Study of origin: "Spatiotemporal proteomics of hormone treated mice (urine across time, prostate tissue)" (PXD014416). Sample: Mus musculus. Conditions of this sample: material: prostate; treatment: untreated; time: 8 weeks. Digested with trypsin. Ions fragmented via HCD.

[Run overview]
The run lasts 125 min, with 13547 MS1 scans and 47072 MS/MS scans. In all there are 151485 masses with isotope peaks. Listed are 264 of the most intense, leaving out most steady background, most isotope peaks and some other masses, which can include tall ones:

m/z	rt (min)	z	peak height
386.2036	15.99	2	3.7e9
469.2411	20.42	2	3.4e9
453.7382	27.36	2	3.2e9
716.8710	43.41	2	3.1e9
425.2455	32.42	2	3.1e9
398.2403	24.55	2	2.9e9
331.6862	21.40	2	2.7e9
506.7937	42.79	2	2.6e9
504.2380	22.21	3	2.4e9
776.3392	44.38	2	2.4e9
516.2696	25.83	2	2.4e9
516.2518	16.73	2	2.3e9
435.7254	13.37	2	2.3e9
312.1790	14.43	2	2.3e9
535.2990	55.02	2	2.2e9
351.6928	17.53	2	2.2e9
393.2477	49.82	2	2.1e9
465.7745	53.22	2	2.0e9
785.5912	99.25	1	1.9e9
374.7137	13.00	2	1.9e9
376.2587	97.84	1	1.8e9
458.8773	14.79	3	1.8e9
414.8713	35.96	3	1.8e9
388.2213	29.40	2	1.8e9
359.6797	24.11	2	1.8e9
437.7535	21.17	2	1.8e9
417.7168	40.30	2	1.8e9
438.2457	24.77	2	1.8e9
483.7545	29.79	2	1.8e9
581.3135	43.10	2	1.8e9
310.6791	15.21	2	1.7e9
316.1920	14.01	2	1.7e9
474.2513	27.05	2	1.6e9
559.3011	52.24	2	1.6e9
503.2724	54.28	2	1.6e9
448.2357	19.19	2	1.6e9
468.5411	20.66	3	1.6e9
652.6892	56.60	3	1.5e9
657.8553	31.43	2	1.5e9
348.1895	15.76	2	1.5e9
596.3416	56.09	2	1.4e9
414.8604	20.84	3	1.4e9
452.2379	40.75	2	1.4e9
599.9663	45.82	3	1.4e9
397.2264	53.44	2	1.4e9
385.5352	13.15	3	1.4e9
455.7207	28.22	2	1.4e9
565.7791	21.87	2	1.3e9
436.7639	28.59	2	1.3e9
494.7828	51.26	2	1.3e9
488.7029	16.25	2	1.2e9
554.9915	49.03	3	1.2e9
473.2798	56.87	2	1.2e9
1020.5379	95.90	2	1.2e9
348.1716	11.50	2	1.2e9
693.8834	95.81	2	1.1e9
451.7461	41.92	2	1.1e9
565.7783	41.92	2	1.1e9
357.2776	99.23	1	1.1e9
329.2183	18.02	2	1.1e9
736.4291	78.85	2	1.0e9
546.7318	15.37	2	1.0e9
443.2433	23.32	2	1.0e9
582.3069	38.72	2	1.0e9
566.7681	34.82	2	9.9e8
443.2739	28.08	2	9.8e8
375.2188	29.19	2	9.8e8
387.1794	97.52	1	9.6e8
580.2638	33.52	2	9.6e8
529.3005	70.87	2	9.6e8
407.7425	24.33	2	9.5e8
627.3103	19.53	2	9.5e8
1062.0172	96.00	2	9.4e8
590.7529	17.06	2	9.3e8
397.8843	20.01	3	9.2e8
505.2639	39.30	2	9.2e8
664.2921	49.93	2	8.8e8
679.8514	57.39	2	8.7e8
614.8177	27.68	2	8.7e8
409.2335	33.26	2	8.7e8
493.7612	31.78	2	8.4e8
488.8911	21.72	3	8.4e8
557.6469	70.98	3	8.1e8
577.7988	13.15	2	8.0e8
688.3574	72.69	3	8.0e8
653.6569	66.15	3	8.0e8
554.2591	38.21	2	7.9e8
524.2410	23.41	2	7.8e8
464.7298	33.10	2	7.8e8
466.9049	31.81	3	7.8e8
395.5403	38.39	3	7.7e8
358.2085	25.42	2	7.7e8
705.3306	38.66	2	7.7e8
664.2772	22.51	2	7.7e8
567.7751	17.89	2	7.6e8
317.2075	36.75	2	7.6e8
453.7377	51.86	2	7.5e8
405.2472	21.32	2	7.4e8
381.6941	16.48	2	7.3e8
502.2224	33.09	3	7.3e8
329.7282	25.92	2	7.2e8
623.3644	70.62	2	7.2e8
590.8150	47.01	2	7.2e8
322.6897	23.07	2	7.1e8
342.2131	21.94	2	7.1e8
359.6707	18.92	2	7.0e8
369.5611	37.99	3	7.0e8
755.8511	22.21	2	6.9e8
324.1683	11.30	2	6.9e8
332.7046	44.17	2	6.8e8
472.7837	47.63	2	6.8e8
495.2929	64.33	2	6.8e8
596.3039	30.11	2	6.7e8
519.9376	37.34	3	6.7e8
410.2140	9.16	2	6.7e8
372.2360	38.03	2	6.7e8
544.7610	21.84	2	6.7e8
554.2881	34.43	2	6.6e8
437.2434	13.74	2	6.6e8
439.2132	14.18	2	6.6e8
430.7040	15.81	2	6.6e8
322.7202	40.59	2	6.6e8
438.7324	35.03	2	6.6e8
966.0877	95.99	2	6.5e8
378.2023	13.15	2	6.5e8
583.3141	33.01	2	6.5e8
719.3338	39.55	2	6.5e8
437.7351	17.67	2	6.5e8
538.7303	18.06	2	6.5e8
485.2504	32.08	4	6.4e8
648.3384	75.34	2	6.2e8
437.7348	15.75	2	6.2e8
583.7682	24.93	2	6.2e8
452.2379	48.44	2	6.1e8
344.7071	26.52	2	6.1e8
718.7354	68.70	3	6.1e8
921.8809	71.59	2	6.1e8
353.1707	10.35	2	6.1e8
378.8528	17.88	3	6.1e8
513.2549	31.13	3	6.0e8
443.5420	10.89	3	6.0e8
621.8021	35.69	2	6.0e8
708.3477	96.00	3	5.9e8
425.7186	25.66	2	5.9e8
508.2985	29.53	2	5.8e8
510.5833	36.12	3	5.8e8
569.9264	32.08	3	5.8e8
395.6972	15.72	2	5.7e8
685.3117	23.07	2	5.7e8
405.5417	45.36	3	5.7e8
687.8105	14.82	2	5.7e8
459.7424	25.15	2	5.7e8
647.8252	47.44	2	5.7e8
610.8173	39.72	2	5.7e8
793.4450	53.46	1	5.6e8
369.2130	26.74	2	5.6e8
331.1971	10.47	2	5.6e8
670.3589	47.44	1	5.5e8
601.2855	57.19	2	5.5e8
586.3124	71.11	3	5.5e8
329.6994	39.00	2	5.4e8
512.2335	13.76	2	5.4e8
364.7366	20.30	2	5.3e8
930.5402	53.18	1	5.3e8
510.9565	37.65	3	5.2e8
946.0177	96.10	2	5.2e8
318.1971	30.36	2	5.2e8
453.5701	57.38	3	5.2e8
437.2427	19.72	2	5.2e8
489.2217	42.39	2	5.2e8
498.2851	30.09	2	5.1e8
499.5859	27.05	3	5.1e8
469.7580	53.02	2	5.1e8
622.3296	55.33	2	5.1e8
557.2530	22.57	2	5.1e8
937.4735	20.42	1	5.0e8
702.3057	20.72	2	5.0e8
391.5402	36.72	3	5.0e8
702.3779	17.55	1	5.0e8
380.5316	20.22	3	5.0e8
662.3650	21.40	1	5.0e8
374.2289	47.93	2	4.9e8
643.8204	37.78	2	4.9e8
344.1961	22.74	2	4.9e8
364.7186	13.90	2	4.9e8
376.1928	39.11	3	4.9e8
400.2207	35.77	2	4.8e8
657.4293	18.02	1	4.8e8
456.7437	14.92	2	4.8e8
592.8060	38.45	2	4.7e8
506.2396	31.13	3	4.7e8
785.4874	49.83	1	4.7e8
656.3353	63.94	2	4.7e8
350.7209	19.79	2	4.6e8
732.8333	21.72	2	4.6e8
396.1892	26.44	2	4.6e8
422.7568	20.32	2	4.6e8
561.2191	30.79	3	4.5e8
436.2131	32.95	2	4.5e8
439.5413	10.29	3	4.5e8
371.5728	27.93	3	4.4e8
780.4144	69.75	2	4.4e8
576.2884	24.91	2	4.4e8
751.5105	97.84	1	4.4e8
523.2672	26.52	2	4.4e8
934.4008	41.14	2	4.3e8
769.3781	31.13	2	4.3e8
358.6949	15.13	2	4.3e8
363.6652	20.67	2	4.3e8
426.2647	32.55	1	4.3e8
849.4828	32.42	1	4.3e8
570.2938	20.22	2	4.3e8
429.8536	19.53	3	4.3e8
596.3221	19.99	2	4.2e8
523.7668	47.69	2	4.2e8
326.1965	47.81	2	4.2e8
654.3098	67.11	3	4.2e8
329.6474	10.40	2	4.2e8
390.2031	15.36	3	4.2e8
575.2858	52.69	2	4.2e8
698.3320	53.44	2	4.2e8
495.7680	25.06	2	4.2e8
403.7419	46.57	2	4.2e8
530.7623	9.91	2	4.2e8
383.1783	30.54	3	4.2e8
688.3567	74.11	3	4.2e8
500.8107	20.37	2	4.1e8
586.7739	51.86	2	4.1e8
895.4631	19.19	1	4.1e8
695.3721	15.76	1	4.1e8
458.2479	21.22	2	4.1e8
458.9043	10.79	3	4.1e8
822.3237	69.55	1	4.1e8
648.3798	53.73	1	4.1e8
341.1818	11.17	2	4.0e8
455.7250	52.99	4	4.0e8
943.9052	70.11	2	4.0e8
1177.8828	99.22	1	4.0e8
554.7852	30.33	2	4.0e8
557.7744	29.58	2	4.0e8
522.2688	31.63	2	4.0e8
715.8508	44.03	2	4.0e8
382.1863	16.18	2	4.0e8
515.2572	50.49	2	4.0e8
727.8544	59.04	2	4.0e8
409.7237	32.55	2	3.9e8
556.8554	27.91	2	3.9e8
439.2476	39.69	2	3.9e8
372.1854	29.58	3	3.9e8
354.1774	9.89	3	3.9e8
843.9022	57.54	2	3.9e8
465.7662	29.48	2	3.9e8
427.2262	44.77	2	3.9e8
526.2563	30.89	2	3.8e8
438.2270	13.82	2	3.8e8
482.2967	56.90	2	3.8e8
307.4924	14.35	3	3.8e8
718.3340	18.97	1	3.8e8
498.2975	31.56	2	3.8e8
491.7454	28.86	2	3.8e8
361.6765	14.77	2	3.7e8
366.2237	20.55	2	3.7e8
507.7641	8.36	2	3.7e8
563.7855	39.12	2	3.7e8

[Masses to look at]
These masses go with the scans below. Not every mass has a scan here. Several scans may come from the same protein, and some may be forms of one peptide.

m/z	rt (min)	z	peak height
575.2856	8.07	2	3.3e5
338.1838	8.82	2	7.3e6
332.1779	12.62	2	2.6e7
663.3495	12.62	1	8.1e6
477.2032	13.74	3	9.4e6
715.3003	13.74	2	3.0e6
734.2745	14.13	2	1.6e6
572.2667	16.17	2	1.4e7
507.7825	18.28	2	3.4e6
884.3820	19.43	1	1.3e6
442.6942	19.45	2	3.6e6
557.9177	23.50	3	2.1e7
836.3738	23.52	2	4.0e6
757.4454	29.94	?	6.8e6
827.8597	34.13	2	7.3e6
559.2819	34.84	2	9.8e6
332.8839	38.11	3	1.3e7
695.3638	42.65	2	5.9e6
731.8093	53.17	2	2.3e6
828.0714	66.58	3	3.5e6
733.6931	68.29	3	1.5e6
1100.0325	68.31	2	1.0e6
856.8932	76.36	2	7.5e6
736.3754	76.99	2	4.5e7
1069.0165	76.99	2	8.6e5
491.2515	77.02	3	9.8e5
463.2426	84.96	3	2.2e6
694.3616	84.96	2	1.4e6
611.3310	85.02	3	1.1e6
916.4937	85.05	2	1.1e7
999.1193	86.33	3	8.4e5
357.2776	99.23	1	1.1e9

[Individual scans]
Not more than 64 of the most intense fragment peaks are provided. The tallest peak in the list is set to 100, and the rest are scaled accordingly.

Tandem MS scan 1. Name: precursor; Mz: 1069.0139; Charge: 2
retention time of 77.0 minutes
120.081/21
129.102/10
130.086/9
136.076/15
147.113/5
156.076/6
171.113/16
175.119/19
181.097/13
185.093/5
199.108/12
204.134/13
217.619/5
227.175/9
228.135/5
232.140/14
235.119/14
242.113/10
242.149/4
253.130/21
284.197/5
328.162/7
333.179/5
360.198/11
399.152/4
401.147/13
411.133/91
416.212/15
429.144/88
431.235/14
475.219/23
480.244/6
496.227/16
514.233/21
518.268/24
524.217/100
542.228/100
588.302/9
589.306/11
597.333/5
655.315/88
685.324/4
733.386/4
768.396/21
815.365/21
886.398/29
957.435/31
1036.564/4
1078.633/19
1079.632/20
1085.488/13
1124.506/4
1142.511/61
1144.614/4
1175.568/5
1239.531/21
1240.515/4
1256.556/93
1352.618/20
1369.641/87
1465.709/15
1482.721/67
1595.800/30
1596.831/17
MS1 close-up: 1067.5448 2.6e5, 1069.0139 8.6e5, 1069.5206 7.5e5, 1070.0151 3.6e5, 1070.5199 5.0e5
Fragment ions:
  175.119 y1
  232.140 y2
  360.198 y3
  431.235 y4
  518.268 y5
  815.365 y7
  886.398 y8
  957.435 y9
  1085.488 y10
  1142.511 y11
  1256.556 y12
  1369.641 y13
  685.324 y13^2
  1595.800 y15
  429.144 b4
  542.228 b5
  655.315 b6
  768.396 b7
  1482.721 b14
  1124.506 y11-H2O
  1239.531 y12-NH3
  1352.618 y13-NH3
  411.133 b4-H2O
  524.217 b5-H2O
  401.147 a4
  514.233 a5
  171.113 int PT-CO
  181.097 int PT-H2O
  185.093 int SP
  199.108 int PT
  227.175 int LL
  228.135 int LN
  328.162 int GQAA
Peptide: C[+39.9949]SPTLLLLNGQAAC[+57.0215]HSAQGR
Estimated probability: 0.70
Source protein: Coatomer subunit epsilon (Cope, O89079), if the peptide is right

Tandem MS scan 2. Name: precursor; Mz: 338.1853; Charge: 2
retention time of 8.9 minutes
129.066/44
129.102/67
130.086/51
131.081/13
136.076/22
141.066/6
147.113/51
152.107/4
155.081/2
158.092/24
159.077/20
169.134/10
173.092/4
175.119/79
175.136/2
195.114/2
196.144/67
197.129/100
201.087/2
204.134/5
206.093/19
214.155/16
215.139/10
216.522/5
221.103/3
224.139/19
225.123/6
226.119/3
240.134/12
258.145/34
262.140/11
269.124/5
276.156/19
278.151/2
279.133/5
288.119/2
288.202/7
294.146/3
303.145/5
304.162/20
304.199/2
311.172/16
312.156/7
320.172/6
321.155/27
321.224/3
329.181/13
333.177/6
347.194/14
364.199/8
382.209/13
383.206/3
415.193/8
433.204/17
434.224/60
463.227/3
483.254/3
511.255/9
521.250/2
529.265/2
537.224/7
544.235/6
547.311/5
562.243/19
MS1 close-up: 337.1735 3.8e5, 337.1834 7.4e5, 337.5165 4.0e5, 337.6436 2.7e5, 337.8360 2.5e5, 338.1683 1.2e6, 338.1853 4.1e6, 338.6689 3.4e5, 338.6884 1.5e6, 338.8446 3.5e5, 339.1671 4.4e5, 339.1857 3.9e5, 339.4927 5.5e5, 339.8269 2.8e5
Fragment ions: -
Peptide: unknown

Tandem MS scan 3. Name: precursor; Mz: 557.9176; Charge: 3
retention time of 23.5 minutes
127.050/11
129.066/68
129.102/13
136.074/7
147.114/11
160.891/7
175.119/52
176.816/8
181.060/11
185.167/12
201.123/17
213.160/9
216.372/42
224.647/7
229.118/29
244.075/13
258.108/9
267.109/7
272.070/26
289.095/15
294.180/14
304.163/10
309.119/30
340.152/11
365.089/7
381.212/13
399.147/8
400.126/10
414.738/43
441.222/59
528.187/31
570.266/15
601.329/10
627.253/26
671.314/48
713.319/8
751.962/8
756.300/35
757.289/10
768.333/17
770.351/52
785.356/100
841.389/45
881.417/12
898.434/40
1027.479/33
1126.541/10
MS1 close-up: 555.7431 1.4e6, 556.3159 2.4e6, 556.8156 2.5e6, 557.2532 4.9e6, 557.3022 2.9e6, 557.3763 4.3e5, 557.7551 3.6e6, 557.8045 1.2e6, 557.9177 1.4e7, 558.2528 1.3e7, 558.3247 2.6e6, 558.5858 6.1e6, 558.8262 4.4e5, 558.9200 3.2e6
Fragment ions:
  175.119 y1
  304.163 y2
  441.222 y3
  570.266 y4
  671.314 y5
  785.356 y6
  898.434 y7
  1027.479 y8
  1126.541 y9
  289.095 b2
  768.333 y6-NH3
  881.417 y7-NH3
  272.070 b2-NH3
  399.147 b3-H2O
  400.126 b3-NH3
  528.187 b4-H2O
  627.253 b5-H2O
  756.300 b6-H2O
  757.289 b6-NH3
  201.123 int EV-CO
  229.118 int EV
  258.108 int QE
  267.109 int EH
Peptide: QC[+57.0215]QEVEINTEHER
Estimated probability: 0.99
Source protein: Prolactin-induced protein (Sva, E9PX96)

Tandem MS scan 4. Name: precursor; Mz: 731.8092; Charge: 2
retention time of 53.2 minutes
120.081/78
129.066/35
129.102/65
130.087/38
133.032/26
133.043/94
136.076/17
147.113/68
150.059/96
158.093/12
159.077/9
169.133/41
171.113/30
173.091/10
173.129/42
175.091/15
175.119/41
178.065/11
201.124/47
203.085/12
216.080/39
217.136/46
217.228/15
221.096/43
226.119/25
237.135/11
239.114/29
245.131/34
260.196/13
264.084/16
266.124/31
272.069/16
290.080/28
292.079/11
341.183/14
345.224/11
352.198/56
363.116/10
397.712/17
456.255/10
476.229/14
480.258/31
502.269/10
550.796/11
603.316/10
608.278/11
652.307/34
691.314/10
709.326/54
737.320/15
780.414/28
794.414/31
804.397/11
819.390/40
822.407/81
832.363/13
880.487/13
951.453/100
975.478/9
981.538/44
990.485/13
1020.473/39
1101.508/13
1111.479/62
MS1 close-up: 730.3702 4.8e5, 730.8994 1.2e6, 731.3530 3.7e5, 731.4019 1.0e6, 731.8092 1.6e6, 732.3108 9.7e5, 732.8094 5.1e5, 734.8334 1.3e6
Fragment ions:
  150.059 y1
  221.096 y2
  352.198 b3
  480.258 b4
  652.307 b6
  709.326 b7
  822.407 b8
  951.453 b9
  476.229 b9^2
  1111.479 b10
  203.085 y2-H2O
  691.314 b7-H2O
  804.397 b8-H2O
  794.414 a8
  363.116 int C[+57.0215]MA
  133.043 Imm-C(cam)
Peptide: TLHQGDGLEC[+57.0215]MAM
Estimated probability: 0.99
Source protein: Coatomer subunit epsilon (Cope, O89079)

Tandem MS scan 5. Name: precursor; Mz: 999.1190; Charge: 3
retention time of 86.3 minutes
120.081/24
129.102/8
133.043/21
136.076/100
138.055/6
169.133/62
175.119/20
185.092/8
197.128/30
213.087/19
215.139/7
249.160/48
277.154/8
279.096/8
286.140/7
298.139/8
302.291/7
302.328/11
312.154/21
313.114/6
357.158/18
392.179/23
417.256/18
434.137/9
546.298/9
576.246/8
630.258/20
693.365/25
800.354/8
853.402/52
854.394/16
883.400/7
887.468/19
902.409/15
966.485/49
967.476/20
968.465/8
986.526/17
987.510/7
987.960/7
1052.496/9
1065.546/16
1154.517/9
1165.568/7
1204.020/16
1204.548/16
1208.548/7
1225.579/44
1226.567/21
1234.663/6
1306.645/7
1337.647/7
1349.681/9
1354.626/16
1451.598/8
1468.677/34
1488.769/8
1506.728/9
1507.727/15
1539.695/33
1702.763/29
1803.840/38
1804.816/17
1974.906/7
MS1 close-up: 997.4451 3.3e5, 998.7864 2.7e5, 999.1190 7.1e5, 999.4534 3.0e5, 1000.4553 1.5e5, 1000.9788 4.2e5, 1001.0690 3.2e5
Fragment ions:
  417.256 y3
  546.298 y4
  693.365 y5
  853.402 y6
  966.485 y7
  1065.546 y8
  1225.579 y9
  1354.626 y10
  1468.677 y11
  1539.695 y12
  1702.763 y13
  902.409 y14^2
  1204.020 y20^2
  277.154 b2
  392.179 b3
  129.102 y1-H2O
  1208.548 y9-NH3
  249.160 a2
  169.133 int PV-CO
  185.092 int DP-CO
  197.128 int PV
  213.087 int DP
  215.139 int IT
  279.096 int YD
  286.140 int DGI
  312.154 int DPV
  357.158 int PVC[+57.0215]
  630.258 int PVC[+57.0215]GTD
  120.081 Imm-F
  133.043 Imm-C(cam)
  136.076 Imm-Y
Peptide: IYDPVC[+57.0215]GTDGITYANEC[+57.0215]VLC[+57.0215]FENRK isolated at M+1
Estimated probability: 0.99
Source protein: Serine protease inhibitor Kazal-type 1 (Spink1, P09036)

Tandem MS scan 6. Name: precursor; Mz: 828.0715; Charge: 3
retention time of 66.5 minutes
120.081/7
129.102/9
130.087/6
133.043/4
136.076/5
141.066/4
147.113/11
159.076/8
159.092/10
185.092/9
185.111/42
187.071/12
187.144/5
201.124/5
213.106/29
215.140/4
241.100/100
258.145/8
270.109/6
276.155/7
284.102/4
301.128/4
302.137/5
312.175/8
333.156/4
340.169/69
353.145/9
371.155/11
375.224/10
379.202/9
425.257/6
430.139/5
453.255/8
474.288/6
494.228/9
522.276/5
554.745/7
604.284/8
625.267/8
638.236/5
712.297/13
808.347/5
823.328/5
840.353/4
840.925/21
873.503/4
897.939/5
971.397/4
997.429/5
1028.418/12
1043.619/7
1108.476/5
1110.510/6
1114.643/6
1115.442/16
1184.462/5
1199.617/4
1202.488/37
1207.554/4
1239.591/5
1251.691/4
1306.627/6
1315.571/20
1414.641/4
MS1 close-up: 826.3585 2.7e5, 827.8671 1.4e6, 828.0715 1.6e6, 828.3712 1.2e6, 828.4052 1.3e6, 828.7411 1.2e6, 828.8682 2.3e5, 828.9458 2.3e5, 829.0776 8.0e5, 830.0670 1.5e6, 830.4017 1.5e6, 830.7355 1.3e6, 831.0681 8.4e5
Fragment ions:
  147.113 y1
  276.155 y2
  375.224 y3
  474.288 y4
  873.503 y8
  1043.619 y10
  1114.643 y11
  1251.691 y12
  840.925 y16^2
  897.939 y17^2
  187.071 b2
  129.102 y1-H2O
  130.087 y1-NH3
  258.145 y2-H2O
  270.109 b3-H2O
  371.155 b4-H2O
  159.076 a2
  430.139 int PGC[+57.0215]D
  638.236 int PGC[+57.0215]DHA
  133.043 Imm-C(cam)
  159.092 Imm-W
Peptide: GETTLWNPGC[+57.0215]DHAGIATQVVVEK
Estimated probability: 0.99
Source protein: Valine--tRNA ligase (Vars1, Q9Z1Q9)

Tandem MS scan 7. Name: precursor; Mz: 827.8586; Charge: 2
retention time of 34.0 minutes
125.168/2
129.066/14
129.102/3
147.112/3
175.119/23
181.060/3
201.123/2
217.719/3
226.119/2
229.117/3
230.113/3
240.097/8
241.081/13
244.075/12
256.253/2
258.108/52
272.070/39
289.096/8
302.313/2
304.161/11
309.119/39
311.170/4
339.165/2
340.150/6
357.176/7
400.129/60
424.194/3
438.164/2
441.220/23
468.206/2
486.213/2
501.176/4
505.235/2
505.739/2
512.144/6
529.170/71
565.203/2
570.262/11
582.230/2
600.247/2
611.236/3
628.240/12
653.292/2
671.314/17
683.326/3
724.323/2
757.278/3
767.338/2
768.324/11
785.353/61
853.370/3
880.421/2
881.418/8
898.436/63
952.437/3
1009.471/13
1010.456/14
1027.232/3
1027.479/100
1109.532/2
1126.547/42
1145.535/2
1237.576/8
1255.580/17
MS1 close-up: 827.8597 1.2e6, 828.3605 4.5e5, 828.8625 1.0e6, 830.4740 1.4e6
Against scan 3, this peptide measures about 17.03 Da lighter. Shared peaks include that scan's y2, y3, y4, y5, y6, y7, y8 and y9. Moved by the same mass: that scan's b2 to 272.070.
Fragment ions:
  175.119 y1
  304.161 y2
  441.220 y3
  570.262 y4
  671.314 y5
  785.353 y6
  898.436 y7
  1027.479 y8
  1126.547 y9
  1255.580 y10
  272.070 b2
  400.129 b3
  529.170 b4
  628.240 b5
  757.278 b6
  424.194 y3-NH3
  767.338 y6-H2O
  768.324 y6-NH3
  880.421 y7-H2O
  881.418 y7-NH3
  1009.471 y8-H2O
  1010.456 y8-NH3
  505.235 y8-H2O^2
  1237.576 y10-H2O
  683.326 y11-H2O^2
  512.144 b4-NH3
  244.075 a2
  501.176 a4
  600.247 a5
  201.123 int EV-CO
  229.117 int EV
  230.113 int QE-CO
  240.097 int QE-H2O
  258.108 int QE
  289.096 int C[+57.0215]Q
  339.165 int QEV-H2O
  357.176 int QEV
  505.739 y8-H2O^2+i
Peptide: [-17.0265]-QC[+57.0215]QEVEINTEHER
Estimated probability: 0.99
Source protein: Prolactin-induced protein (Sva, E9PX96)

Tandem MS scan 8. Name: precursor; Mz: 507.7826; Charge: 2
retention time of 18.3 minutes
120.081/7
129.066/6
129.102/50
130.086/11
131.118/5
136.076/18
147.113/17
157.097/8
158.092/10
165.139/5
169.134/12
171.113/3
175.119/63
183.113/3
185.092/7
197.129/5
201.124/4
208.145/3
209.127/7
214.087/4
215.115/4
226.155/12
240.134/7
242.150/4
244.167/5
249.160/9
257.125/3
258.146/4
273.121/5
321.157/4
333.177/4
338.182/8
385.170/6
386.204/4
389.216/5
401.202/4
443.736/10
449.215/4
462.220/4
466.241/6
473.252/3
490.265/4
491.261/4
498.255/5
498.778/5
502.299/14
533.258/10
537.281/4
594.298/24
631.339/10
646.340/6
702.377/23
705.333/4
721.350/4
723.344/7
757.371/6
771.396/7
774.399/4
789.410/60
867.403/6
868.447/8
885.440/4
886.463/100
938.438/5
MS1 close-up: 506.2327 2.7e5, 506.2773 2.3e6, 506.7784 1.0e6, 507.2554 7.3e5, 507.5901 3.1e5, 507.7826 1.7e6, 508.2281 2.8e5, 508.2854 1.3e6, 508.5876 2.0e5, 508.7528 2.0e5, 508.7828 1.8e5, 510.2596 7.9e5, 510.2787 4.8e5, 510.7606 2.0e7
Fragment ions:
  175.119 y1
  389.216 y3
  502.299 y4
  631.339 y5
  702.377 y6
  789.410 y7
  886.463 y8
  443.736 y8^2
  226.155 b2
  158.092 y1-NH3
  273.121 y2-NH3
  771.396 y7-H2O
  386.204 y7-H2O^2
  868.447 y8-H2O
  208.145 b2-H2O
  209.127 b2-NH3
  498.778 prec-H2O^2
  157.097 int PS-CO
  185.092 int PS
  385.170 int PSAE
  401.202 int SAEL
  498.255 int PSAEL
Peptide: KPSAELVDR
Estimated probability: 0.99
Source protein: Sulfotransferase 1E1 (Sult1e1, P49891)

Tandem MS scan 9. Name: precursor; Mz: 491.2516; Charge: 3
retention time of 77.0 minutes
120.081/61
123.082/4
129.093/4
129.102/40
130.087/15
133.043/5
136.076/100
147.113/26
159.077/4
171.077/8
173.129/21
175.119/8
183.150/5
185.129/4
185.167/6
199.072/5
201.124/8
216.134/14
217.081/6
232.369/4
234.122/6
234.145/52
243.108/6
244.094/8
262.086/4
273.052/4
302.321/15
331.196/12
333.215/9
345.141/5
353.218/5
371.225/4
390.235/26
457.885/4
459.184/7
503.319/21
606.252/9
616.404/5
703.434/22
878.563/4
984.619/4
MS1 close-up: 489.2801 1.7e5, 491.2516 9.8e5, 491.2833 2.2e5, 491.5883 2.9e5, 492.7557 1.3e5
Fragment ions:
  147.113 y1
  234.145 y2
  333.215 y3
  390.235 y4
  503.319 y5
  616.404 y6
  703.434 y7
  217.081 b2
  345.141 b3
  459.184 b4
  606.252 b5
  129.102 y1-H2O
  130.087 y1-NH3
  216.134 y2-H2O
  199.072 b2-H2O
  173.129 int SL-CO
  201.124 int SL
  243.108 int QN
  244.094 int DQ
  120.081 Imm-F
  136.076 Imm-Y
Peptide: TDQNFYSLLGVSK
Estimated probability: 0.99
Source protein: DnaJ homolog subfamily C member 10 (Dnajc10, Q9DC23)

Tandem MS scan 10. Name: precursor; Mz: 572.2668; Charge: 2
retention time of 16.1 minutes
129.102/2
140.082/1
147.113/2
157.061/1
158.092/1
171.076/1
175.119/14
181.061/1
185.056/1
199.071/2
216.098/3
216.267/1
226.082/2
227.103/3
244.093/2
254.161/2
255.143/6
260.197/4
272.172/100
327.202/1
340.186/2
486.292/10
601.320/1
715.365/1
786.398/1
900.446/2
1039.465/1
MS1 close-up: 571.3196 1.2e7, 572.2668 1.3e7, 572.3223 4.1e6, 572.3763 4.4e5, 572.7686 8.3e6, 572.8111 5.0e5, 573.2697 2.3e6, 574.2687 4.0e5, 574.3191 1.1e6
Fragment ions:
  147.113 y1
  260.197 y2
  486.292 y4
  601.320 y5
  715.365 y6
  786.398 y7
  900.446 y8
  244.093 b2
  129.102 y1-H2O
  226.082 b2-H2O
  216.098 a2
Peptide: NENANDPELK
Estimated probability: 0.99
Source protein: DnaJ homolog subfamily C member 10 (Dnajc10, Q9DC23)

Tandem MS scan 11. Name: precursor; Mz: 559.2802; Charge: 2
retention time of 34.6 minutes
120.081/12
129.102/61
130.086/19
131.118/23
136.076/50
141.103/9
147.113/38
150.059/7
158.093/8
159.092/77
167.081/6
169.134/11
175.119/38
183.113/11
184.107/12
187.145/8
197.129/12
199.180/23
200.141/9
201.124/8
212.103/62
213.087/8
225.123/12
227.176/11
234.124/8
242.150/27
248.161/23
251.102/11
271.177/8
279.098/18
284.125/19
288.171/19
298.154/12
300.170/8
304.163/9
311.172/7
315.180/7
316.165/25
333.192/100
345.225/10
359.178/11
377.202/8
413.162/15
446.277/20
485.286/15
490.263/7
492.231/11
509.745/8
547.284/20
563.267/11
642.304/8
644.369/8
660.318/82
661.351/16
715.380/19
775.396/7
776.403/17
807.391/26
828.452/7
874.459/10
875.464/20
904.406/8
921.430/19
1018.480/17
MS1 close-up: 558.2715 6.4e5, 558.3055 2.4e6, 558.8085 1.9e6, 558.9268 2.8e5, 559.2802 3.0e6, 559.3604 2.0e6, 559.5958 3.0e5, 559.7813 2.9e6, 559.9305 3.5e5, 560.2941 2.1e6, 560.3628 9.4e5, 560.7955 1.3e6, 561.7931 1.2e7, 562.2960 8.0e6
Fragment ions:
  147.113 y1
  248.161 y2
  377.202 y3
  492.231 y4
  563.267 y5
  660.318 y6
  807.391 y7
  921.430 y8
  1018.480 y9
  509.745 y9^2
  197.129 b2
  311.172 b3
  129.102 y1-H2O
  130.086 y1-NH3
  642.304 y6-H2O
  904.406 y8-NH3
  169.134 a2
  284.125 int PAD
  316.165 int FPA
  120.081 Imm-F
Peptide: VPNFPADETK
Estimated probability: 0.99
Source protein: Glutamine--tRNA ligase (Qars1, Q8BML9)

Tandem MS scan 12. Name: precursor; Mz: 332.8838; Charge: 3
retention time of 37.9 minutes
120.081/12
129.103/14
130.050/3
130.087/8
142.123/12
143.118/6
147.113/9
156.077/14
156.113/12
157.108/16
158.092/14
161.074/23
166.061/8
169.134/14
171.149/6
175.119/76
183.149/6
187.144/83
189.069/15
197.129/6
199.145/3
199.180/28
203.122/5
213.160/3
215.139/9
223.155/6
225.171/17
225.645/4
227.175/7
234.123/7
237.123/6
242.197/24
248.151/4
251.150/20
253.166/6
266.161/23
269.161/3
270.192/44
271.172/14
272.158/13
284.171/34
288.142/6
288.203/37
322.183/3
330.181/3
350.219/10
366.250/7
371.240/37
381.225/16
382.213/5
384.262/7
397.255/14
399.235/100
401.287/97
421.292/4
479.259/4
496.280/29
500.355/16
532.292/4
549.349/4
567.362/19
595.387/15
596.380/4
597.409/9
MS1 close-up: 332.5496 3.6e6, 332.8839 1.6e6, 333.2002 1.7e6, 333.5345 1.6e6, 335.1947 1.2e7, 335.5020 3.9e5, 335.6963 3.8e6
Fragment ions:
  175.119 y1
  288.203 y2
  401.287 y3
  500.355 y4
  597.409 y5
  270.192 b2
  399.235 b3
  157.108 y1-H2O
  158.092 y1-NH3
  384.262 y3-NH3
  253.166 b2-NH3
  381.225 b3-H2O
  479.259 b4-NH3
  242.197 a2
  371.240 a3
  169.134 int PV-CO
  197.129 int PV
  199.180 int LI-CO
  213.160 int VL
  227.175 int LI
Peptide: RIEPVLIR isolated at M+1
Estimated probability: 0.99
Source protein: Serine protease inhibitor Kazal-type 1 (Spink1, P09036)

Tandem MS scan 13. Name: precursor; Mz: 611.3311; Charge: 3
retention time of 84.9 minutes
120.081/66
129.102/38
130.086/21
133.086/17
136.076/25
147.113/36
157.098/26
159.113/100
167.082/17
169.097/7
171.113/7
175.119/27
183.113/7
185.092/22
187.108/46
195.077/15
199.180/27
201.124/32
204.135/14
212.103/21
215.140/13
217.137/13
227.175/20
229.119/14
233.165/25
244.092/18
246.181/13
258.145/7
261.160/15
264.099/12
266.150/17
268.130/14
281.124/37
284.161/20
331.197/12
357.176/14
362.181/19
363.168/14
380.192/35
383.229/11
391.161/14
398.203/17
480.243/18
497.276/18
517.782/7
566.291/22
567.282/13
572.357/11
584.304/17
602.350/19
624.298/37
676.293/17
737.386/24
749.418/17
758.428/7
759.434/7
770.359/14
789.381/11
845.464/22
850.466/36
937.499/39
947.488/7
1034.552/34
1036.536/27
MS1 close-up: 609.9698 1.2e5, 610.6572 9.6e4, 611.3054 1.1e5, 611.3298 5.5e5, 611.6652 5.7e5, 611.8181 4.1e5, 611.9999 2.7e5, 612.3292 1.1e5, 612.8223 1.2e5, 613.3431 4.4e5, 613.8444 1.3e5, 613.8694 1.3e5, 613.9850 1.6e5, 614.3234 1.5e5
Fragment ions:
  147.113 y1
  246.181 y2
  602.350 y5
  749.418 y6
  850.466 y7
  937.499 y8
  1034.552 y9
  517.782 y9^2
  212.103 b2
  398.203 b4
  497.276 b5
  584.304 b6
  129.102 y1-H2O
  130.086 y1-NH3
  758.428 y14-H2O^2
  195.077 b2-NH3
  281.124 b3-H2O
  380.192 b4-H2O
  480.243 b5-NH3
  566.291 b6-H2O
  567.282 b6-NH3
  266.150 int PSV-H2O
  284.161 int PSV
  357.176 int NEL
  363.168 int TFN
  383.229 int PSVV
  391.161 int FNE
  676.293 int PSTFNE
  120.081 Imm-F
Peptide: NPSVVSLTPSTFNELVK
Estimated probability: 0.99
Source protein: DnaJ homolog subfamily C member 10 (Dnajc10, Q9DC23)
Probable second peptide in the scan: SVADLLGSFEGK, 2+, precursor 611.82. Ions: b2 187.108, y2 204.135, b3 258.145, y6 624.298, y7 737.386, y10 1036.536

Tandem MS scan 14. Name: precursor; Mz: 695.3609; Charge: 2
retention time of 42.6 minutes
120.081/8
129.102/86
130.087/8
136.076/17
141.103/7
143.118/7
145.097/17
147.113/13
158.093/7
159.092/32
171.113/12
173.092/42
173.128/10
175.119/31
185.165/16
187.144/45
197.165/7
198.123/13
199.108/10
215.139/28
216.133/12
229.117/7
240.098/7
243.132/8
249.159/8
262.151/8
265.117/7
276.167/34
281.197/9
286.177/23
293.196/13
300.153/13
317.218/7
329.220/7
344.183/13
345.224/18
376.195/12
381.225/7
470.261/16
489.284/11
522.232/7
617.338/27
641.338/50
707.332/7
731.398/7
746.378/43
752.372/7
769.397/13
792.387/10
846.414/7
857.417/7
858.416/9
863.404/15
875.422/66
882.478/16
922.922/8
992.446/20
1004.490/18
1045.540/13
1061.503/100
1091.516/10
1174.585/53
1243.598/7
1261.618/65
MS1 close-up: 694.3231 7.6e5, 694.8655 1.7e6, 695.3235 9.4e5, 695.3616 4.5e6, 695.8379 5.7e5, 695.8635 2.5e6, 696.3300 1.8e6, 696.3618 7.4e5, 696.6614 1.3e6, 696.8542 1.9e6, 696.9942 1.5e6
Fragment ions:
  175.119 y1
  262.151 y2
  376.195 y3
  617.338 y5
  746.378 y6
  875.422 y7
  1061.503 y8
  1174.585 y9
  1261.618 y10
  216.133 b2
  329.220 b3
  158.093 y1-NH3
  857.417 y7-H2O
  1243.598 y10-H2O
  198.123 b2-H2O
  199.108 b2-NH3
  159.092 Imm-W
Peptide: KSIWEEQINSR
Estimated probability: 0.99
Source protein: DnaJ homolog subfamily C member 10 (Dnajc10, Q9DC23)
Probable second peptide in the scan: ADIVENQVMDTR, 2+, precursor 695.83. Ions: y2 276.167, b3 300.153, y4 522.232, y7 863.404, y8 992.446, y9 1091.516

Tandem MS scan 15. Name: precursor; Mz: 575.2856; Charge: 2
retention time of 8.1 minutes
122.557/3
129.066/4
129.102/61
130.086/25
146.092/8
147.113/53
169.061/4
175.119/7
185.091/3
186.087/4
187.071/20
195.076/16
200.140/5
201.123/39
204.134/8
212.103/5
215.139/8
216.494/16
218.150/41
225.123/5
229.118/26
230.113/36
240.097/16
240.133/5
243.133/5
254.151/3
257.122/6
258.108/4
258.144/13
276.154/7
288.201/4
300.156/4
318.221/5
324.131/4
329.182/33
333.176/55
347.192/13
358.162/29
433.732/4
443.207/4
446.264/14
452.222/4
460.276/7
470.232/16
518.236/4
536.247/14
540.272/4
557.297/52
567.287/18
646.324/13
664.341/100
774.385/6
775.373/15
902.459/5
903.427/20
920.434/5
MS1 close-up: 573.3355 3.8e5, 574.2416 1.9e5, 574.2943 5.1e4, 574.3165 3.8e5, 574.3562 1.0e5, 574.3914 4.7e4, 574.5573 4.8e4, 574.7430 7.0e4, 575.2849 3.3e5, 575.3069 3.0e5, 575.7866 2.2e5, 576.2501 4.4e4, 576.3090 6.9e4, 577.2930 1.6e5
Fragment ions:
  147.113 y1
  276.154 y2
  333.176 y3
  470.232 y4
  567.287 y5
  664.341 y6
  230.113 b2
  129.102 y1-H2O
  130.086 y1-NH3
  258.144 y2-H2O
  452.222 y4-H2O
  646.324 y6-H2O
  774.385 y7-H2O
  775.373 y7-NH3
  903.427 y8-NH3
  212.103 b2-H2O
  169.061 int GE-H2O
  187.071 int GE
  257.122 int QQ
  324.131 int HGE
  518.236 int PPHGE
Peptide: TQQQPPHGEK
Estimated probability: 0.99
Source protein: Valine--tRNA ligase (Vars1, Q9Z1Q9)

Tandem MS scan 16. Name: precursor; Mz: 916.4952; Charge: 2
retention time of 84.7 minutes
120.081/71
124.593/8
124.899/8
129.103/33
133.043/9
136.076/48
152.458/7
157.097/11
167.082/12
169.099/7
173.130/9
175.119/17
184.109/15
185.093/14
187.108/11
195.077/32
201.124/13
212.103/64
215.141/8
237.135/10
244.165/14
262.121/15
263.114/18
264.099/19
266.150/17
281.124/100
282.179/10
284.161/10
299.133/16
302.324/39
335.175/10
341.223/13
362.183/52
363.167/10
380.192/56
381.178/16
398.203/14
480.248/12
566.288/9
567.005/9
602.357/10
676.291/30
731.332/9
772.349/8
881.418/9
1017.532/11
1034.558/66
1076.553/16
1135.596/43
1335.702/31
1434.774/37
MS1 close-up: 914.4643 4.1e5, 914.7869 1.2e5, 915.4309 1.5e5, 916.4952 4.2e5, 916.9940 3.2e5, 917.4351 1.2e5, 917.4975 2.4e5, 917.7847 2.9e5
The same neutral mass as scan 13, in a different charge state and at about the same time. Shared peaks include that scan's b2, b4, y5 and y9.
Fragment ions:
  602.357 y5
  1034.558 y9
  1135.596 y10
  1335.702 y12
  1434.774 y13
  212.103 b2
  299.133 b3
  398.203 b4
  129.103 y1-H2O
  1017.532 y9-NH3
  195.077 b2-NH3
  281.124 b3-H2O
  380.192 b4-H2O
  381.178 b4-NH3
  480.248 b5-NH3
  566.288 b6-H2O
  184.109 a2
  157.097 int PS-CO
  167.082 int PS-H2O
  185.093 int PS
  187.108 int SV
  201.124 int SL
  266.150 int PSV-H2O
  284.161 int PSV
  363.167 int TFN
  676.291 int PSTFNE
  120.081 Imm-F
Peptide: NPSVVSLTPSTFNELVK
Estimated probability: 0.90
Source protein: DnaJ homolog subfamily C member 10 (Dnajc10, Q9DC23)

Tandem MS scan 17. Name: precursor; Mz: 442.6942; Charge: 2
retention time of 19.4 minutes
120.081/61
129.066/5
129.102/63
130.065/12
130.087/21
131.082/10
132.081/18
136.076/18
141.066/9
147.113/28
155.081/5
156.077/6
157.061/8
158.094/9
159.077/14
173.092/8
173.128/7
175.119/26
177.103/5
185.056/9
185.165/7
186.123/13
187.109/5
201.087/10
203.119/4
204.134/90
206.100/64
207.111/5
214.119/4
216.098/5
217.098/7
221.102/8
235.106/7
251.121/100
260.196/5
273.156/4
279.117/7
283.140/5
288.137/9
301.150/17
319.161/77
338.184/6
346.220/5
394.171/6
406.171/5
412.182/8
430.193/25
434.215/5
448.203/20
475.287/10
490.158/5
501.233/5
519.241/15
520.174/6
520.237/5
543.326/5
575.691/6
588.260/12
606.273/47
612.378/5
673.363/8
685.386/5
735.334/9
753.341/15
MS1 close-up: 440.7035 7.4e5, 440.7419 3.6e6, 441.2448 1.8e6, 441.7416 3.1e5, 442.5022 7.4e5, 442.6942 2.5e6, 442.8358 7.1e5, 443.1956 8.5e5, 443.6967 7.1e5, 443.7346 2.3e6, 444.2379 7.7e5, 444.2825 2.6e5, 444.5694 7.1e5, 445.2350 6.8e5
Fragment ions:
  147.113 y1
  204.134 y2
  319.161 y3
  448.203 y4
  519.241 y5
  606.273 y6
  753.341 y7
  279.117 b2
  129.102 y1-H2O
  130.087 y1-NH3
  186.123 y2-H2O
  187.109 y2-NH3
  301.150 y3-H2O
  430.193 y4-H2O
  501.233 y5-H2O
  588.260 y6-H2O
  735.334 y7-H2O
  251.121 a2
  131.082 int SA-CO
  141.066 int SA-H2O
  159.077 int SA
  173.092 int AE-CO
  201.087 int AE
  207.111 int FS-CO
  217.098 int FS-H2O
  235.106 int FS
  120.081 Imm-F
Peptide: MFSAEN[+0.9840]GK
Estimated probability: 0.99
Source protein: Transaldolase (Taldo1, Q93092)

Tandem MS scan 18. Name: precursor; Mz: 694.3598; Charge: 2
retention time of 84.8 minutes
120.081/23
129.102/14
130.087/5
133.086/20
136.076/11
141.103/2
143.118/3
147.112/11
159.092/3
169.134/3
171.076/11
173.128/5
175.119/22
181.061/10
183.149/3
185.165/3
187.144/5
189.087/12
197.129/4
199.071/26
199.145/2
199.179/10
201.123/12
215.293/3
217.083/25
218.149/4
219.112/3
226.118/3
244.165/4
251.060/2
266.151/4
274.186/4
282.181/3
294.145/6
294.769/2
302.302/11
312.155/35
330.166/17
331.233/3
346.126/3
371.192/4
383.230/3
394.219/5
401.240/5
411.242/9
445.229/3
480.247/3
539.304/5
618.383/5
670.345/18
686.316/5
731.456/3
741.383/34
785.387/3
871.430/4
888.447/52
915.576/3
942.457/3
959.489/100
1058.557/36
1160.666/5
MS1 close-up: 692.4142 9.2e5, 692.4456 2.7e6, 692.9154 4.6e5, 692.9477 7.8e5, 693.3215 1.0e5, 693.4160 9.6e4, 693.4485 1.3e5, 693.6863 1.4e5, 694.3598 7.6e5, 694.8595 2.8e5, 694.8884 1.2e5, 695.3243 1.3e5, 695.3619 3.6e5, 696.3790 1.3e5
Fragment ions:
  175.119 y1
  274.186 y2
  411.242 y3
  539.304 y4
  670.345 y5
  741.383 y6
  371.192 y6^2
  888.447 y7
  959.489 y8
  480.247 y8^2
  1058.557 y9
  217.083 b2
  330.166 b3
  394.219 y3-NH3
  871.430 y7-NH3
  942.457 y8-NH3
  199.071 b2-H2O
  312.155 b3-H2O
  189.087 a2
  173.128 int SL-CO
  201.123 int SL
  219.112 int AF
  120.081 Imm-F
Peptide: ESLVAFAMQHVR
Estimated probability: 0.99
Source protein: DnaJ homolog subfamily C member 10 (Dnajc10, Q9DC23)

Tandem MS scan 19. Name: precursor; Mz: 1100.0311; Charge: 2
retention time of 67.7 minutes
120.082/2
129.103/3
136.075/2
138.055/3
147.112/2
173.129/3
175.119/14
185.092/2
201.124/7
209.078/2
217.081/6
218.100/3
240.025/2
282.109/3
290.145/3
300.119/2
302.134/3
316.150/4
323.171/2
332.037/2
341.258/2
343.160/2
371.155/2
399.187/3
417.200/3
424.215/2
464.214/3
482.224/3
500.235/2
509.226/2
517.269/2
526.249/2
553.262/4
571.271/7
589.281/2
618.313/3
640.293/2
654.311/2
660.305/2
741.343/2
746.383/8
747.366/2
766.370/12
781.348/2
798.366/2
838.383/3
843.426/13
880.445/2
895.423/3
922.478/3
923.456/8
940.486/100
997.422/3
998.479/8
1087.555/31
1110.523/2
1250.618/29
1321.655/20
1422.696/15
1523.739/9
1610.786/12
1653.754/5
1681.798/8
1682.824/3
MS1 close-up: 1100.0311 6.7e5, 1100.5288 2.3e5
Fragment ions:
  175.119 y1
  290.145 y2
  517.269 y4
  618.313 y5
  746.383 y7
  843.426 y8
  940.486 y9
  1087.555 y10
  1250.618 y11
  1321.655 y12
  1422.696 y13
  1523.739 y14
  1610.786 y15
  1681.798 y16
  201.124 b2
  316.150 b3
  417.200 b4
  589.281 b6
  1682.824 b17
  922.478 y9-H2O
  923.456 y9-NH3
  399.187 b4-H2O
  500.235 b5-H2O
  571.271 b6-H2O
  173.129 a2
  217.081 int DT
  323.171 int PPGA
  343.160 int LND
  120.082 Imm-F
  136.075 Imm-Y
Peptide: SLDTTASTTAYFPPGATLNDR
Estimated probability: 0.99
Source protein: DnaJ homolog subfamily C member 10 (Dnajc10, Q9DC23)

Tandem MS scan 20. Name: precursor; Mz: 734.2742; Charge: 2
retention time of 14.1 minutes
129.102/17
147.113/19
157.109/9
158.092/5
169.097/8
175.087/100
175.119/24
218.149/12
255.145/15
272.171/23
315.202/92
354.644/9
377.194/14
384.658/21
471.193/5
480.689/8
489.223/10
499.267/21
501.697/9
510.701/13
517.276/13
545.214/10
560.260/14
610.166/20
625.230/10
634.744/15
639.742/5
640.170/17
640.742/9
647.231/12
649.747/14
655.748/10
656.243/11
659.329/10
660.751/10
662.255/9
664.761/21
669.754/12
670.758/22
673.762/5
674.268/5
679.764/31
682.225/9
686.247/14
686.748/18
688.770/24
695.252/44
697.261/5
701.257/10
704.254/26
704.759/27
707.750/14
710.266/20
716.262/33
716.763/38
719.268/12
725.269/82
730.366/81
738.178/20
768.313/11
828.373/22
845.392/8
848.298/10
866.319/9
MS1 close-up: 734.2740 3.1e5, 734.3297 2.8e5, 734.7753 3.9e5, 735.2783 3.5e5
Fragment ions: -
Peptide: no peptide assigned

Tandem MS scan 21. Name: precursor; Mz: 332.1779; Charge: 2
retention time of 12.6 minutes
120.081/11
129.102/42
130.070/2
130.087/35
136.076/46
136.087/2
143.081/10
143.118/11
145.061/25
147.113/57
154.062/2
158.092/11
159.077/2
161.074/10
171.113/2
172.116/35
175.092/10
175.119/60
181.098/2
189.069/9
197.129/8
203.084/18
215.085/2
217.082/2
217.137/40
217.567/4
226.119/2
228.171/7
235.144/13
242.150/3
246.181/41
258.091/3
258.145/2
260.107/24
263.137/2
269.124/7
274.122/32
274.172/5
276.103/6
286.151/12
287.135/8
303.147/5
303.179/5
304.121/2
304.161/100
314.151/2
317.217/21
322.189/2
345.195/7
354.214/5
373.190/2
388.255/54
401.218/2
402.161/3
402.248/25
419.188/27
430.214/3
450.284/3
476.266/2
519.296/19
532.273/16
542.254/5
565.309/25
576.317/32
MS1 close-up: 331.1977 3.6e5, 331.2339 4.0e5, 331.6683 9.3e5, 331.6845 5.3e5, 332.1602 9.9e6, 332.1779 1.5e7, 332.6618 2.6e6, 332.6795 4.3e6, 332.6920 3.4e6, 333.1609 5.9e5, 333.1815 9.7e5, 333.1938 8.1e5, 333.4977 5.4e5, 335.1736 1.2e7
Fragment ions:
  147.113 y1
  246.181 y2
  317.217 y3
  388.255 y4
  519.296 y5
  576.317 y6
  145.061 b2
  276.103 b3
  129.102 y1-H2O
  130.087 y1-NH3
  228.171 y2-H2O
  258.091 b3-H2O
  242.150 int AAV
  260.107 int GMA
  274.122 int MAA
  373.190 int MAAV
Peptide: SGMAAVK
Estimated probability: 0.99
Source protein: DnaJ homolog subfamily C member 10 (Dnajc10, Q9DC23)

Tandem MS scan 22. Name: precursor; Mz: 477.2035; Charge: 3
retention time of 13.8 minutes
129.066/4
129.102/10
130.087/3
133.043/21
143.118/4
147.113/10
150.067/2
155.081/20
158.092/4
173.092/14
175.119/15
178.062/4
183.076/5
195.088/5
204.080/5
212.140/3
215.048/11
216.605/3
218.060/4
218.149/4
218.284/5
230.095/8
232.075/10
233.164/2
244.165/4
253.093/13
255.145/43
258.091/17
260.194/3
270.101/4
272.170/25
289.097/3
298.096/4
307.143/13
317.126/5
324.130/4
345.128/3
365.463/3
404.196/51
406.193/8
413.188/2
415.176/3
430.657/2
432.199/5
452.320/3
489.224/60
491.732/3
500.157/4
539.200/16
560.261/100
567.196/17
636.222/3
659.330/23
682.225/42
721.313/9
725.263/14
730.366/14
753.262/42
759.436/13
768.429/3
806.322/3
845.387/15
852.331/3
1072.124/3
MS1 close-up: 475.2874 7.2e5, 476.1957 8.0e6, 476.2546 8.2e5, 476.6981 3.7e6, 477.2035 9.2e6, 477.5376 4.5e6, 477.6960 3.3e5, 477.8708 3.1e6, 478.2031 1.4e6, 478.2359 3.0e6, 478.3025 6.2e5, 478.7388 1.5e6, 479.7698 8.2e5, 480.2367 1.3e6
Fragment ions:
  175.119 y1
  272.170 y2
  432.199 y3
  216.605 y3^2
  489.224 y4
  560.261 y5
  659.330 y6
  730.366 y7
  845.387 y8
  491.732 y9^2
  158.092 y1-NH3
  255.145 y2-NH3
  415.176 y3-NH3
  183.076 b2-H2O
  567.196 b5-H2O
  682.225 b6-H2O
  753.262 b7-H2O
  852.331 b8-H2O
  173.092 a2
  129.066 int AG
  218.060 int GC[+57.0215]
  230.095 int C[+57.0215]P-CO
  253.093 int HD
  258.091 int C[+57.0215]P
  270.101 int C[+57.0215]H-CO
  289.097 int AGC[+57.0215]
  298.096 int C[+57.0215]H
  324.130 int HDA
  500.157 int SC[+57.0215]HD
  133.043 Imm-C(cam)
Peptide: EASC[+57.0215]HDAVAGC[+57.0215]PR
Estimated probability: 0.99
Source protein: Serine protease inhibitor Kazal-type 1 (Spink1, P09036)

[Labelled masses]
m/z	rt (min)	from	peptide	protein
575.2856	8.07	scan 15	TQQQPPHGEK	Vars1
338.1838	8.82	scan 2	unknown	-
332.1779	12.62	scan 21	SGMAAVK	Dnajc10
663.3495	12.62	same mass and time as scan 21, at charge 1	SGMAAVK	Dnajc10
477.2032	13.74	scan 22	EASC[+57.0215]HDAVAGC[+57.0215]PR	Spink1
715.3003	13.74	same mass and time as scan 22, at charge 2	EASC[+57.0215]HDAVAGC[+57.0215]PR	Spink1
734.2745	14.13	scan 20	unknown	-
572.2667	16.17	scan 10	NENANDPELK	Dnajc10
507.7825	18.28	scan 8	KPSAELVDR	Sult1e1
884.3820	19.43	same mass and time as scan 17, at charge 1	MFSAEN[+0.9840]GK	Taldo1
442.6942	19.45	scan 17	MFSAEN[+0.9840]GK	Taldo1
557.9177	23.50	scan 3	QC[+57.0215]QEVEINTEHER	Sva
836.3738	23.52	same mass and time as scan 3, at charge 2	QC[+57.0215]QEVEINTEHER	Sva
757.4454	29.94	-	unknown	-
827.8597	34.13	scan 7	[-17.0265]-QC[+57.0215]QEVEINTEHER	Sva
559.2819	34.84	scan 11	VPNFPADETK	Qars1
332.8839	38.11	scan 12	RIEPVLIR isolated at M+1	Spink1
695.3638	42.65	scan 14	KSIWEEQINSR	Dnajc10
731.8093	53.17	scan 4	TLHQGDGLEC[+57.0215]MAM	Cope
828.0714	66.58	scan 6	GETTLWNPGC[+57.0215]DHAGIATQVVVEK	Vars1
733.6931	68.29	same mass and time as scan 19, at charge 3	SLDTTASTTAYFPPGATLNDR	Dnajc10
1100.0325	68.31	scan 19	SLDTTASTTAYFPPGATLNDR	Dnajc10
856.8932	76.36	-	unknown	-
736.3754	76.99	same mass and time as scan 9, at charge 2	TDQNFYSLLGVSK	Dnajc10
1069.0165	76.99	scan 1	C[+39.9949]SPTLLLLNGQAAC[+57.0215]HSAQGR (uncertain)	Cope, if the peptide is right
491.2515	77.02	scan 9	TDQNFYSLLGVSK	Dnajc10
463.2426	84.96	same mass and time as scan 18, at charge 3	ESLVAFAMQHVR	Dnajc10
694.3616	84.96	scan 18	ESLVAFAMQHVR	Dnajc10
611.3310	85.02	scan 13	NPSVVSLTPSTFNELVK	Dnajc10
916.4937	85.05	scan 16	NPSVVSLTPSTFNELVK	Dnajc10
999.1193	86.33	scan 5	IYDPVC[+57.0215]GTDGITYANEC[+57.0215]VLC[+57.0215]FENRK isolated at M+1	Spink1
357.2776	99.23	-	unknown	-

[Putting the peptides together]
- Scans 5, 12 and 22: 3 peptides of Serine protease inhibitor Kazal-type 1 (Spink1, P09036). These scans cover residues 30-75 of its 80 residues.
- Scans 6 and 15: 2 peptides of Valine--tRNA ligase (Vars1, Q9Z1Q9). These scans cover residues 253-262 and 371-393 of its 1263 residues.
- Scans 9, 10, 13, 14, 16, 18, 19 and 21: 7 peptides of DnaJ homolog subfamily C member 10 (Dnajc10, Q9DC23). These scans cover residues 32-44, 209-215, 223-234, 303-323, 376-385, 555-571 and 756-766 of its 793 residues.